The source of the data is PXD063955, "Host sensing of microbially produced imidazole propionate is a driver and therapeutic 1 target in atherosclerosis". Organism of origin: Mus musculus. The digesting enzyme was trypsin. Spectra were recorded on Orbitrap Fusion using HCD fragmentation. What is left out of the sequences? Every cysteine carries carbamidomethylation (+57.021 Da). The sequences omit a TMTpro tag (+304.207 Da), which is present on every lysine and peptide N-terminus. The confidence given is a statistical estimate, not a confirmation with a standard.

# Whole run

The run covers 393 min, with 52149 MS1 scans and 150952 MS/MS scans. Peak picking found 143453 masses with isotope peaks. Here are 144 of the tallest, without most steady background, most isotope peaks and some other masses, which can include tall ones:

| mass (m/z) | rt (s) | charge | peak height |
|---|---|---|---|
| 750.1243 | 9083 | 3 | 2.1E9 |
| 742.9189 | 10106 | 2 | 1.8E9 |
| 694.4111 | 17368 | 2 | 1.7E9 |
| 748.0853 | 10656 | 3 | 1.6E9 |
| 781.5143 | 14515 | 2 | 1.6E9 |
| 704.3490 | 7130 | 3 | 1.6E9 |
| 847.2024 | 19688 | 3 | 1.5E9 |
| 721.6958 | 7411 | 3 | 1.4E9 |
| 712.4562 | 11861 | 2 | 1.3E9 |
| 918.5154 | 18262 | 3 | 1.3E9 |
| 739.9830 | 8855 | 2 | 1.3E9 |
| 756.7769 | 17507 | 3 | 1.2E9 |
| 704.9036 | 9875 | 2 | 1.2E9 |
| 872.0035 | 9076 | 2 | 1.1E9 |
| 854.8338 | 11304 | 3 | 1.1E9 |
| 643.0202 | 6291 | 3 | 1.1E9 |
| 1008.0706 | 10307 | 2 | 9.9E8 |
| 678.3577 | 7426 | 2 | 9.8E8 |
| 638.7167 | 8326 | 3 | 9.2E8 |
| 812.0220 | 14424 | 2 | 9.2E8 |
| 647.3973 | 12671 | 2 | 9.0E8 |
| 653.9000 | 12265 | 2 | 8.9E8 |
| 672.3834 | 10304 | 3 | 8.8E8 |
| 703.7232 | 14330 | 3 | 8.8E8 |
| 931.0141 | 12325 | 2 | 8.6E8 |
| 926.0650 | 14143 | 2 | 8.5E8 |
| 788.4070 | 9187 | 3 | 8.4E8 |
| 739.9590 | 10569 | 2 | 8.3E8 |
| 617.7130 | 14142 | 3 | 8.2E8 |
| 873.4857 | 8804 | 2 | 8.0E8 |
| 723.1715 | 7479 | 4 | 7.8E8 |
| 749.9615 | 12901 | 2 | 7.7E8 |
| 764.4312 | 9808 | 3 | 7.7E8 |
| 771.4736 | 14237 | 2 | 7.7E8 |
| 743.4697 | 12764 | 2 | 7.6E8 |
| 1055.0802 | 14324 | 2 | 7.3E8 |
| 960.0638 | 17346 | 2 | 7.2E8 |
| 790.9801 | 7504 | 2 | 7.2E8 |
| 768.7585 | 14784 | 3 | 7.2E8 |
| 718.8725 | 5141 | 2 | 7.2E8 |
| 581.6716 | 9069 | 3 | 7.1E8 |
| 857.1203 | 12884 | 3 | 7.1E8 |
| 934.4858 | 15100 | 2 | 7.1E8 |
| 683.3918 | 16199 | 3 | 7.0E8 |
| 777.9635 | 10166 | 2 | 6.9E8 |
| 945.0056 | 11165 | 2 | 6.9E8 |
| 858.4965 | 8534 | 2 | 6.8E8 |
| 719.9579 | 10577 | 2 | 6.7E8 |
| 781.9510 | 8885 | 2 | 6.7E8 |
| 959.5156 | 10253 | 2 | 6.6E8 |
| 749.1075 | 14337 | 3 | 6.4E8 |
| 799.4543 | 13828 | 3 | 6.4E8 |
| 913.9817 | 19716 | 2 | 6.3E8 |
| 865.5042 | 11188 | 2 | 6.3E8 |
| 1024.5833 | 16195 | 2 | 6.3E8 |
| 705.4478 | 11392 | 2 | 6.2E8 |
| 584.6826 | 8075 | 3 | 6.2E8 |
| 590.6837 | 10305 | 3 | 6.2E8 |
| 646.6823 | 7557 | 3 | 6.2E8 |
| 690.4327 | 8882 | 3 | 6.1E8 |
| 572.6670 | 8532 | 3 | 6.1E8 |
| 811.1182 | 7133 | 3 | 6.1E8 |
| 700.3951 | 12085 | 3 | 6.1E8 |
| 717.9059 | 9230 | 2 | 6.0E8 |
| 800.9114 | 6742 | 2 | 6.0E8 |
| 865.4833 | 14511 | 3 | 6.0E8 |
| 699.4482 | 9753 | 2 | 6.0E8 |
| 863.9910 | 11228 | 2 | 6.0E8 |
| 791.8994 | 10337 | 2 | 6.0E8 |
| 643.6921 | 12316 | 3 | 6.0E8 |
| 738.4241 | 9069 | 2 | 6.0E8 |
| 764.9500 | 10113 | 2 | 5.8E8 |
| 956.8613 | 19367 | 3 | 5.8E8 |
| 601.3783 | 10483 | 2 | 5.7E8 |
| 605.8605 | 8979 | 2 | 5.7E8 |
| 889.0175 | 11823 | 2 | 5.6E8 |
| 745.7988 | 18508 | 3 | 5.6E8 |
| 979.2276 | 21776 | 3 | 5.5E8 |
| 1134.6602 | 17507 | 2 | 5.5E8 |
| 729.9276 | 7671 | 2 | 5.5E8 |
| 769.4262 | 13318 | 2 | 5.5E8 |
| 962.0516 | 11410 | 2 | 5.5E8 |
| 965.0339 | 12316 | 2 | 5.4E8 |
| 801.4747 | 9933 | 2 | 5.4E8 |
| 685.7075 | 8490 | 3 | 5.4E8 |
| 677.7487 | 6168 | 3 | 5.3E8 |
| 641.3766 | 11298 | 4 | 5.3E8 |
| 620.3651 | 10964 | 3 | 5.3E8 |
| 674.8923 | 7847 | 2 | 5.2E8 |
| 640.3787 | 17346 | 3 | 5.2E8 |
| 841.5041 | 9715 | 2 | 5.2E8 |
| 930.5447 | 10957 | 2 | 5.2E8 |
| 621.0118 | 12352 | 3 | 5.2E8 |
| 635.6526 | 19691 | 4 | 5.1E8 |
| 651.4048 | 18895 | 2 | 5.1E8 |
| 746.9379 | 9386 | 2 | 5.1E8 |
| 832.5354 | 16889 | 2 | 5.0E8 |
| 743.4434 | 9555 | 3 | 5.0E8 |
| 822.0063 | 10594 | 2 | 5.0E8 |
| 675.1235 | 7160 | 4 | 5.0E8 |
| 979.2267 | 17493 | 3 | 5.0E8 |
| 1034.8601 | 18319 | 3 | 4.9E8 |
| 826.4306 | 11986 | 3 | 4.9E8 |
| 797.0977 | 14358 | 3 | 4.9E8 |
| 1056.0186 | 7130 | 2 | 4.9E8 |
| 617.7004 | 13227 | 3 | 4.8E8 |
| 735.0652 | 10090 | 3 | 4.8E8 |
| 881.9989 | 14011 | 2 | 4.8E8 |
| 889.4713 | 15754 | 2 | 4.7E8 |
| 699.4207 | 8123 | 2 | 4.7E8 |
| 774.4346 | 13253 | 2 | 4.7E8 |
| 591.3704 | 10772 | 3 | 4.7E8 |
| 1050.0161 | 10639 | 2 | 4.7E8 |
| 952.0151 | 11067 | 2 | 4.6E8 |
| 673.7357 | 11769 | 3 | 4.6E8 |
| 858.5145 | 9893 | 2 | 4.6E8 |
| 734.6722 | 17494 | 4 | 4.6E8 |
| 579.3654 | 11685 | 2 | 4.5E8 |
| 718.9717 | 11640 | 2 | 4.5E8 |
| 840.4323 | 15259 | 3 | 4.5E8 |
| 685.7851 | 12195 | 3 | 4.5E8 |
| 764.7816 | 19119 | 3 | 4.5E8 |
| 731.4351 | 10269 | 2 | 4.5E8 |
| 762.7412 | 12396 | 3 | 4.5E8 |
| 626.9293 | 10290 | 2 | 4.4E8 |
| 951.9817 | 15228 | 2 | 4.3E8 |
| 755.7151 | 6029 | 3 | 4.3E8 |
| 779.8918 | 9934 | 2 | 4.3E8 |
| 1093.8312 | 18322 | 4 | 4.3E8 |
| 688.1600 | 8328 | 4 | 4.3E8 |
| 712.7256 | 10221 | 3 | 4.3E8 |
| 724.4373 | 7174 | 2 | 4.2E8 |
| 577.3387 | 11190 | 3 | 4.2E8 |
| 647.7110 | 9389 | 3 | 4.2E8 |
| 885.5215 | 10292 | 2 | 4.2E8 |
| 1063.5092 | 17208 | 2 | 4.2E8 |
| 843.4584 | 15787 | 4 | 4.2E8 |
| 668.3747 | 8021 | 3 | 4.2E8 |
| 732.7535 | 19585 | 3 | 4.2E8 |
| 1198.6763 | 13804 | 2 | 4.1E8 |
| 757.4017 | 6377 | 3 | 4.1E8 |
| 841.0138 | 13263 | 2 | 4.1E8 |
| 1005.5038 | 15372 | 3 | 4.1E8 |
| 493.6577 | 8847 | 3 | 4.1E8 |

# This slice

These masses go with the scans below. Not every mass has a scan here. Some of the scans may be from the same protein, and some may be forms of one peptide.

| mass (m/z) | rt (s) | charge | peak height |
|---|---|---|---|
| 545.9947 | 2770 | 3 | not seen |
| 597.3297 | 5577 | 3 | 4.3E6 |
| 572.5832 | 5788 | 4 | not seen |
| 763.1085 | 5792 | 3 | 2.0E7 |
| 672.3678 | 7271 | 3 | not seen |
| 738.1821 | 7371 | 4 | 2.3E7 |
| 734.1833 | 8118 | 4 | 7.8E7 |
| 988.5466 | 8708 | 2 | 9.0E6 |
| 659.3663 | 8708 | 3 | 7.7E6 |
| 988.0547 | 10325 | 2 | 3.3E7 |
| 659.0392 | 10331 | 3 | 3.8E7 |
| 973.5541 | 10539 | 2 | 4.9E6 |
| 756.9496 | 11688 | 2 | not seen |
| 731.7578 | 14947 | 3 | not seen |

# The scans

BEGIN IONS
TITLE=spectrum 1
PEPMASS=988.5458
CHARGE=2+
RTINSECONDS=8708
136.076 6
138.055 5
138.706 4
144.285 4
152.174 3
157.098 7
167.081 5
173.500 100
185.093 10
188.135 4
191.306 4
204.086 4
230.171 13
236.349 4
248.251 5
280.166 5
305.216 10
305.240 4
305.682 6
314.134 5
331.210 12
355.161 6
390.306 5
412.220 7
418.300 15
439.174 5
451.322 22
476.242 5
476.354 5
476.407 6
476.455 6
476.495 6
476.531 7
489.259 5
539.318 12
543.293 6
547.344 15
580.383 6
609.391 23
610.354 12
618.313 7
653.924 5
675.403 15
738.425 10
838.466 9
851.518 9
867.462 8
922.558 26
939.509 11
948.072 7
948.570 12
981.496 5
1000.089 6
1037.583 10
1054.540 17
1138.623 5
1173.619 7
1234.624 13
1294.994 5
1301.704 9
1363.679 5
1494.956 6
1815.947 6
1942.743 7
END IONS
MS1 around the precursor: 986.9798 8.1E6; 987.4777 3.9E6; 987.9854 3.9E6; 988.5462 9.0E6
Peak annotations: y1 +K (451.322) | y3 +GT (609.391) | y5 +IE (851.518) | y6 +A (922.558) | y7 +N(+0.98) (1037.583) | y8 +T (1138.623) | y9 +Y (1301.704) | b1 +L (418.300) | b2 +E (547.344) | b3 +Q (675.403) | b4 +Y (838.466) | b5 +T (939.509) | b6 +N(+0.98) (1054.540) | a1 (390.306) | immonium Y (136.076) | whole tag (305.216)
Assignment: LEQYTN(+0.98)AIEGTK, high, 99%

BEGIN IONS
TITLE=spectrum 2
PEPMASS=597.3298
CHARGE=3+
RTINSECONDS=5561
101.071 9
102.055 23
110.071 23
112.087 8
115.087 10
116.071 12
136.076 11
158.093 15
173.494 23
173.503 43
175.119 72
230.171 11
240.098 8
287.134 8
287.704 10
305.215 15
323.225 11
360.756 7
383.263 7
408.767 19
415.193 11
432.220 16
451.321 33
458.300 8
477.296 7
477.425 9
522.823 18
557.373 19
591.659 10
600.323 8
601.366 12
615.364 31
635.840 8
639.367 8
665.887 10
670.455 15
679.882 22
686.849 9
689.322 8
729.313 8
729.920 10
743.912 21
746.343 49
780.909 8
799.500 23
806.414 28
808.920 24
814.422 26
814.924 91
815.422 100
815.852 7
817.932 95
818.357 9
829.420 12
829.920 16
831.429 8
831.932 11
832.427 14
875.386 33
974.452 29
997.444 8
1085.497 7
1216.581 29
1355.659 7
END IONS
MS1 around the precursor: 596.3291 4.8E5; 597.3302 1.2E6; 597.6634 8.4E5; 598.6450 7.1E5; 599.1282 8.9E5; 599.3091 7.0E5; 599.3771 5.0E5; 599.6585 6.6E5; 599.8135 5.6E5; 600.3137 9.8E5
Peak annotations: y1 +R (175.119) | y3 +QE (432.220) | y5 +QE (689.322) | y6 +G (746.343) | y7 +E (875.386) | y8 +V (974.452) | y10 +LE (1216.581) | y11^2 +R (686.849) | b2^2 +LR (287.704) | b4^2 +LE (408.767) | b5^2 +V (458.300) | b6^2 +E (522.823) | b8^2 +GQ (615.364) | b9^2 +E (679.882) | b10^2 +Q (743.912) | y1-NH3 (158.093) | y2-NH3 (287.134) | y3-NH3 (415.193) | y6-NH3 (729.313) | y9-H2O (1085.497) | y11-NH3 (1355.659) | b2-NH3 (557.373) | b3-NH3 (670.455) | b4-NH3 (799.500) | p-NH3^3 (591.659) | immonium Q (101.071) | immonium E (102.055) | immonium R-NH3 (112.087) | whole tag (305.215)
Assignment: LRLEVEGQEQER, high, 99%

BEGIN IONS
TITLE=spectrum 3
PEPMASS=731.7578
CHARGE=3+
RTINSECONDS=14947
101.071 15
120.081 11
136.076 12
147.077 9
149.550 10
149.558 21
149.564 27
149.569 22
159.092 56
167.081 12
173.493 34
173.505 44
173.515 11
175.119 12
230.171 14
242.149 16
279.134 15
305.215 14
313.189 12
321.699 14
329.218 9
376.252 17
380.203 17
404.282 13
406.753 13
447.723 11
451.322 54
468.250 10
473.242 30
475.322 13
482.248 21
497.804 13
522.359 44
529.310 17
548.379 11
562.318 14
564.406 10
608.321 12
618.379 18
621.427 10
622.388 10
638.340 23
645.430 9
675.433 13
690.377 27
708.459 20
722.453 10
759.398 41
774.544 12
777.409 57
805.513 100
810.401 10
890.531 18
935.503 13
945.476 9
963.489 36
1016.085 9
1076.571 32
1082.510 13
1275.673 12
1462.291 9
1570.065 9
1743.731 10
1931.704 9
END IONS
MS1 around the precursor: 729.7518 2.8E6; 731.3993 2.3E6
Peak annotations: y1 +K (451.322) | y2 +A (522.359) | y3 +V (621.427) | y4 +S (708.459) | y5 +P (805.513) | b1 +A (376.252) | b3 +GE (562.318) | b4 +Q (690.377) | b5 +S (777.409) | b6 +W (963.489) | b7 +I (1076.571) | b9 +QA (1275.673) | b5-H2O (759.398) | b6-H2O (945.476) | int IQ (242.149) | int IQA (313.189) | immonium Q (101.071) | immonium W (159.092) | whole tag (305.215)
Assignment: AGEQSWIQALPSVAK, high, 99%

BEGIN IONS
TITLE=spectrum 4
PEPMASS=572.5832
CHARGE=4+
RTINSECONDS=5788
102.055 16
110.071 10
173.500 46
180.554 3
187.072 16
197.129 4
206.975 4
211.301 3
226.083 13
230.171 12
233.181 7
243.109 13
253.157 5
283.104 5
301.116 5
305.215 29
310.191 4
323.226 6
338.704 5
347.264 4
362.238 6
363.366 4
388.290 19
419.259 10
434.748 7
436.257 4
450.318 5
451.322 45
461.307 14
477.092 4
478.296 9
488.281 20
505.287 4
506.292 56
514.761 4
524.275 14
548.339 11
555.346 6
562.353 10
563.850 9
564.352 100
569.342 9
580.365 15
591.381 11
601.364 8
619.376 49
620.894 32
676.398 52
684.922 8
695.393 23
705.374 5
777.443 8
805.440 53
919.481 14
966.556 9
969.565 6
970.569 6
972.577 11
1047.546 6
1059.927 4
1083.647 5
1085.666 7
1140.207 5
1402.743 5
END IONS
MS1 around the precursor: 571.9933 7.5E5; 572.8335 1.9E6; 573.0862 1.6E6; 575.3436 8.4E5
Peak annotations: y1 +K (451.322) | y2 +E (580.365) | y3 +D (695.393) | y4^2 +K (564.352) | y5^2 +I (620.894) | y6^2 +Q (684.922) | b1 +G (362.238) | b2 +G (419.259) | b3 +S (506.292) | b4 +L (619.376) | b5 +G (676.398) | b6 +E (805.440) | b7 +N (919.481) | b8 +Q (1047.546) | y2-H2O (562.353) | y4-H2O^2 (555.346) | b3-H2O (488.281) | b4-H2O (601.364) | a3 (478.296) | a4 (591.381) | a6 (777.443) | int GE (187.072) | int NQ (243.109) | int GEN-H2O (283.104) | int GEN (301.116) | int KD (548.339) | immonium E (102.055) | whole tag (305.215)
Assignment: GGSLGENQIKDEK, high, 99%

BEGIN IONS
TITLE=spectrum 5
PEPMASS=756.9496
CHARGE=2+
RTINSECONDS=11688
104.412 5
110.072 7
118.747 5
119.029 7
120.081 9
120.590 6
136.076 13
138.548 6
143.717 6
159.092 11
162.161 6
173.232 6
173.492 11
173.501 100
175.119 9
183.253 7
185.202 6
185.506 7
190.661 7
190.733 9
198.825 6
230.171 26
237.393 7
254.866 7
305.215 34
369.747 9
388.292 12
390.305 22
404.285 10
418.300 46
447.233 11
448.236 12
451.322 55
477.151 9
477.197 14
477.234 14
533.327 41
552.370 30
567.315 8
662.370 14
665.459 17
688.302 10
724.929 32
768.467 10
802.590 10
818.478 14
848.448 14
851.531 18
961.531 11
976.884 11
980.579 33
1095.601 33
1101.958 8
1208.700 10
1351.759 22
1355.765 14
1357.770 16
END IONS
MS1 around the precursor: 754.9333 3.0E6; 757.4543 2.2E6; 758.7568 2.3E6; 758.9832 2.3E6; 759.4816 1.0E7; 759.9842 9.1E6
Peak annotations: y1 +K (451.322) | y2 +T (552.370) | y3 +L (665.459) | y4 +W (851.531) | y5 +E (980.579) | y6 +N(+0.98) (1095.601) | b1 +I (418.300) | b2 +N(+0.98) (533.327) | b3 +E (662.370) | b4 +W (848.448) | b5 +L (961.531) | a1 (390.305) | immonium W (159.092) | whole tag (305.215)
Assignment: IN(+0.98)EWLTK, high, 99%

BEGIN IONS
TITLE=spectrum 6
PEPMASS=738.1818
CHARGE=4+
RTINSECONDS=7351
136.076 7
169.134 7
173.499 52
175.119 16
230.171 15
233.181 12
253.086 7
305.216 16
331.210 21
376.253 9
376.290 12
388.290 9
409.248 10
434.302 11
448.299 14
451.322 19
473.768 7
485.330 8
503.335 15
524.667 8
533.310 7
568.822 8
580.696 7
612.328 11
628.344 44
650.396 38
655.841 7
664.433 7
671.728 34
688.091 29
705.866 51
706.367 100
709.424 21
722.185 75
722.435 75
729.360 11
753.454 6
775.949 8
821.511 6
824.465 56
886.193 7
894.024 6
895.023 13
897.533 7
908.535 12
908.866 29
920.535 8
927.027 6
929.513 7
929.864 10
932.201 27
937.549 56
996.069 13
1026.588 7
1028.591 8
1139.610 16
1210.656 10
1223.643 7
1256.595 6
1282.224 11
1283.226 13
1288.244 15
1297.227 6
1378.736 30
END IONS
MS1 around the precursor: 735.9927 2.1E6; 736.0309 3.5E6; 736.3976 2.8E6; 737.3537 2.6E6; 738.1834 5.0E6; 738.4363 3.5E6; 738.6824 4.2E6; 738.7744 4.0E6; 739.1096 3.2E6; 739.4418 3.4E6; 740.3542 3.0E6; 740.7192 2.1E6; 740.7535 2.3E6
Peak annotations: y1 +R (175.119) | y3 +GV (331.210) | y6 +PAE (628.344) | y8 +PV (824.465) | y9 +L (937.549) | y11 +SD (1139.610) | y12 +A (1210.656) | y14 +PA (1378.736) | b1 +A (376.253) | b3^2 +SK (448.299) | b6^3 +PM(+15.99)K (524.667) | b8^3 +PA (580.696) | b11^3 +ASD (671.728) | b12^3 +L (709.424) | p-CH4SO^4 (722.185) | whole tag (305.216) | p-CH4SO^4 M+1 (722.435)
Assignment: ASKPM(+15.99)KPAASDLPVPAEGVR, high, 99%

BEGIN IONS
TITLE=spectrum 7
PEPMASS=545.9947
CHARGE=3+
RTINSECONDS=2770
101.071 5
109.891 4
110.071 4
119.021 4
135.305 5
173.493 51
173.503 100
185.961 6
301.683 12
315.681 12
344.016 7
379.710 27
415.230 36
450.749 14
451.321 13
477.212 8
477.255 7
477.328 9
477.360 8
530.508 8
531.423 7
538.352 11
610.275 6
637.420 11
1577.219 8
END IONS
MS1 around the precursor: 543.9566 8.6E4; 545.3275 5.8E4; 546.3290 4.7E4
Peak annotations: y1 +K (451.321) | y2 +S (538.352) | y3 +V (637.420) | b3^2 +STH (315.681) | b4^2 +Q (379.710) | b5^2 +A (415.230) | b6^2 +A (450.749) | immonium Q (101.071) | immonium H (110.071)
Assignment: STHQAAVVSK, high, 99%

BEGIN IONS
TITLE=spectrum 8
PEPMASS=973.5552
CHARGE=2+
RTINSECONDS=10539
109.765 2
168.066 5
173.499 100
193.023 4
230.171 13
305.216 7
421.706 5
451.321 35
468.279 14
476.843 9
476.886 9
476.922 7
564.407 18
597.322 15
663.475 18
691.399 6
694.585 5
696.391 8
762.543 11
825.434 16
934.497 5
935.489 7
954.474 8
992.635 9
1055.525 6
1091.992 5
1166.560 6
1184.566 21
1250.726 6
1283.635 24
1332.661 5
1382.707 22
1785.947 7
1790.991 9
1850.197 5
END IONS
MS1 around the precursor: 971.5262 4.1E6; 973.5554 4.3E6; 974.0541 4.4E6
Peak annotations: y1 +K (451.321) | y2 +I (564.407) | y3 +V (663.475) | y4 +V (762.543) | y6 +TE (992.635) | y8 +EE (1250.726) | b1 +Y (468.279) | b2 +E (597.322) | b3 +V (696.391) | b4 +E (825.434) | b5 +E (954.474) | b6 +T (1055.525) | b7 +E (1184.566) | b8 +V (1283.635) | b9 +V (1382.707) | b7-H2O (1166.560) | whole tag (305.216)
Assignment: YEVEETEVVIK, high, 99%

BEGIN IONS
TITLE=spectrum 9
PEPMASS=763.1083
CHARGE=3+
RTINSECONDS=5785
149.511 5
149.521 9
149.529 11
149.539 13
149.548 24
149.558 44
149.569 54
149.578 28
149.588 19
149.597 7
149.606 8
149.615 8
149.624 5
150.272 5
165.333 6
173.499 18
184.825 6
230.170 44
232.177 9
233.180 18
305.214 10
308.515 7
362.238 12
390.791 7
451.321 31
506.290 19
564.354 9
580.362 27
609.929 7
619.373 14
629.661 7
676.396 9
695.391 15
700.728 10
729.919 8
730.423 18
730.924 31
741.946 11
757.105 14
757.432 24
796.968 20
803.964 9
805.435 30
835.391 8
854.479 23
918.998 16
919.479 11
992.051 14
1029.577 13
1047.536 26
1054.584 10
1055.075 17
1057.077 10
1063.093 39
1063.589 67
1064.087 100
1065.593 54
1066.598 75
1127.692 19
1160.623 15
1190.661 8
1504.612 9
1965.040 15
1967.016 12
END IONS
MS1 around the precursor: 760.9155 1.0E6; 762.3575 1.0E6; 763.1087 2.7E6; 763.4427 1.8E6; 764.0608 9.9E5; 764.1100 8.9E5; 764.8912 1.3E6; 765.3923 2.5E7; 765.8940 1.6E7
The same neutral mass as scan 4, in a different charge state and at about the same time. The peaks in common include that scan's b5, b6, b7, b8, y1, y2, y3 and y4^2.
Peak annotations: y1 +K (451.321) | y2 +E (580.362) | y3 +D (695.391) | y4 +K (1127.692) | y4^2 (564.354) | y7^2 +NQI (741.946) | b1 +G (362.238) | b3 +GS (506.290) | b4 +L (619.373) | b5 +G (676.396) | b6 +E (805.435) | b7 +N (919.479) | b8 +Q (1047.536) | b9 +I (1160.623) | b10^2 +K (796.968) | b11^2 +D (854.479) | b12^2 +E (918.998) | p-H2O^3 (757.105) | p-NH3^3 (757.432) | whole tag (305.214)
Assignment: GGSLGENQIKDEK, high, 99%

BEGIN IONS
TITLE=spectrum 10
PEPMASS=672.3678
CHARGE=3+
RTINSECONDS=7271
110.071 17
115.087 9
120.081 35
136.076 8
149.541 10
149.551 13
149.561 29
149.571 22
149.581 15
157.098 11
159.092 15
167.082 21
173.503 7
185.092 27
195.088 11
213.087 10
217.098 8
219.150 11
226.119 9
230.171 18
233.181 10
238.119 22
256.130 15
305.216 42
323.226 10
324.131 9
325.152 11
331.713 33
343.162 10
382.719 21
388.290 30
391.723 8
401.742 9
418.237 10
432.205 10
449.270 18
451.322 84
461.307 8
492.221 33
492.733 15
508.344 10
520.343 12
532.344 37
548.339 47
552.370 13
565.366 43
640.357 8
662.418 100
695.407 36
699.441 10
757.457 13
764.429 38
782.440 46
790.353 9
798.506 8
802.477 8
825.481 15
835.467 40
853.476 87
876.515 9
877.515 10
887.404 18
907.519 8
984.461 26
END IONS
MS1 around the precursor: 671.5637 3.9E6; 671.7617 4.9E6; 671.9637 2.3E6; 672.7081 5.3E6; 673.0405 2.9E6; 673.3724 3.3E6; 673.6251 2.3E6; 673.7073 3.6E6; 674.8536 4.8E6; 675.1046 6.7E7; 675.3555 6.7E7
Peak annotations: y1 +K (451.322) | y2 +N (565.366) | y3 +P (662.418) | y3^2 (331.713) | y6 +SGT (907.519) | b2 +GS (449.270) | b3 +V (548.339) | b4 +F (695.407) | b5 +S (782.440) | b6 +A (853.476) | y5-H2O (802.477) | y5-H2O^2 (401.742) | b5-H2O (764.429) | b6-H2O (835.467) | a3 (520.343) | a6 (825.481) | int PS-CO (157.098) | int PS-H2O (167.082) | int PS (185.092) | int SAP-H2O (238.119) | int SAP (256.130) | int SAPS (343.162) | immonium F (120.081) | whole tag (305.216)
Assignment: GSVFSAPSASGTPNK, fairly high, 90%

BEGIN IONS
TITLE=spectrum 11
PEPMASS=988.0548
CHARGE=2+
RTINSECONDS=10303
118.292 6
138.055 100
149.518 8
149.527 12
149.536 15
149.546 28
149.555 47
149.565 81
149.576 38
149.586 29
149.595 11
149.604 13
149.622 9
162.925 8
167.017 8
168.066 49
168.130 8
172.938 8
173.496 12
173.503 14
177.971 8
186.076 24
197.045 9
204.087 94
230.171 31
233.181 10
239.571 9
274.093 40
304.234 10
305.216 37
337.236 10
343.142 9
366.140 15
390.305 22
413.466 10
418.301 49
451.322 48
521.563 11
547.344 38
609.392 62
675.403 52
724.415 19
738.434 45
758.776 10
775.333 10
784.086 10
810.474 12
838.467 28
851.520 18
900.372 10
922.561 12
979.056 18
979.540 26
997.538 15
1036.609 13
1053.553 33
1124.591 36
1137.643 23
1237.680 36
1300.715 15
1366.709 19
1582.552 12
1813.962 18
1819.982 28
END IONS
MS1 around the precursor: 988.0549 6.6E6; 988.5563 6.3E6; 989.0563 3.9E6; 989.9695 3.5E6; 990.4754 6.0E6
Against scan 1, the neutral mass is about 0.98 Da lighter. Shared peaks include that scan's b1, b2, b3, b4, y1, y3, y5 and y6. Shifted by that mass: that scan's b6 to 1053.553, y7 to 1036.609, y8 to 1137.643, y9 to 1300.715.
Peak annotations: y1 +K (451.322) | y3 +GT (609.392) | y4 +E (738.434) | y5 +I (851.520) | y6 +A (922.561) | y7 +N (1036.609) | y8 +T (1137.643) | y9 +Y (1300.715) | b1 +L (418.301) | b2 +E (547.344) | b3 +Q (675.403) | b4 +Y (838.467) | b6 +TN (1053.553) | b7 +A (1124.591) | b8 +I (1237.680) | a1 (390.305) | a4 (810.474) | p-H2O^2 (979.056) | p-NH3^2 (979.540) | whole tag (305.216)
Assignment: LEQYTNAIEGTK, high, 99%

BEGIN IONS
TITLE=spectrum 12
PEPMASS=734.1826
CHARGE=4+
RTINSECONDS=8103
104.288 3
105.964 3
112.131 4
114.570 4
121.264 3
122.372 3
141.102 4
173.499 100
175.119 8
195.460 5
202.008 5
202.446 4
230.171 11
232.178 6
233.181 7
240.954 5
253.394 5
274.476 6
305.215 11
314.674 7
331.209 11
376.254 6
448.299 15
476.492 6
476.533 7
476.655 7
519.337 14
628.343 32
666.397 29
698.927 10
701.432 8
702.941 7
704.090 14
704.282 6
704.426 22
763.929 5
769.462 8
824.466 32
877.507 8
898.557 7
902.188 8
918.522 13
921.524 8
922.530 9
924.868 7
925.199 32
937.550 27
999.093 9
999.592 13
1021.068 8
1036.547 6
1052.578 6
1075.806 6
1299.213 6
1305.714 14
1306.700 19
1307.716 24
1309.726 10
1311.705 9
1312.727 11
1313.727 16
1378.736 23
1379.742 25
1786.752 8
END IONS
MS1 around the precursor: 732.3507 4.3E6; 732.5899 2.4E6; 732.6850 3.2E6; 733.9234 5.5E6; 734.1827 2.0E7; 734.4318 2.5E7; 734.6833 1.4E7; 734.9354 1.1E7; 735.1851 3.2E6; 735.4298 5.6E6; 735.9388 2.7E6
Compared with scan 6, the neutral mass is about 16.00 Da lighter. Recurring here: that scan's b1, b3^2, y1, y3, y6, y8, y9 and y14. Moved by the same mass, divided by the ion's charge: that scan's b6^3 to 519.337, b11^3 to 666.397, b12^3 to 704.090.
Peak annotations: y1 +R (175.119) | y3 +GV (331.209) | y6 +PAE (628.343) | y6^2 (314.674) | y8 +PV (824.466) | y9 +L (937.550) | y10 +D (1052.578) | y14 (1378.736) | b1 +A (376.254) | b3^2 +SK (448.299) | b6^3 +PMK (519.337) | b11^2 (999.093) | b11^3 (666.397) | b12^3 +L (704.090) | b14^3 +PV (769.462) | whole tag (305.215) | b12^3 M+1 (704.426) | b11^2 M+1 (999.592) | y14 M+1 (1379.742)
Assignment: ASKPMKPAASDLPVPAEGVR, fairly high, 90%

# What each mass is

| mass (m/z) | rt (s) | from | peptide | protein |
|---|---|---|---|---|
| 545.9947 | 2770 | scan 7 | STHQAAVVSK | Cald1 |
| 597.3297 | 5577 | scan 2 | LRLEVEGQEQER | Cald1 |
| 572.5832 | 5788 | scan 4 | GGSLGENQIKDEK | a variant or close relative of Cald1 |
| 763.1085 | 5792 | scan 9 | GGSLGENQIKDEK | a variant or close relative of Cald1 |
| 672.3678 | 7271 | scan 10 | GSVFSAPSASGTPNK | Cald1 |
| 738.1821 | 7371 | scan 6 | ASKPM(+15.99)KPAASDLPVPAEGVR | Cald1 |
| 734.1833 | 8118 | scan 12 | ASKPMKPAASDLPVPAEGVR | Cald1 |
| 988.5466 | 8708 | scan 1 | LEQYTN(+0.98)AIEGTK | Cald1 |
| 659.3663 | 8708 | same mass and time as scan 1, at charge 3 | LEQYTN(+0.98)AIEGTK | Cald1 |
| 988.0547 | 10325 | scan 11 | LEQYTNAIEGTK | Cald1 |
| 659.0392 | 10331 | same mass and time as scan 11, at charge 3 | LEQYTNAIEGTK | Cald1 |
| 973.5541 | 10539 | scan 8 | YEVEETEVVIK | Cald1 |
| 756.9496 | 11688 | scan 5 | IN(+0.98)EWLTK | Cald1 |
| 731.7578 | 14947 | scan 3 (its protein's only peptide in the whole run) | AGEQSWIQALPSVAK | Dglucy (rests on one peptide) |

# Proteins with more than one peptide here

- Scans 1, 2, 4, 5, 6, 7, 8, 9, 10, 11 and 12: 8 peptides of Caldesmon 1 (Cald1, E9QA15) or of its close relatives.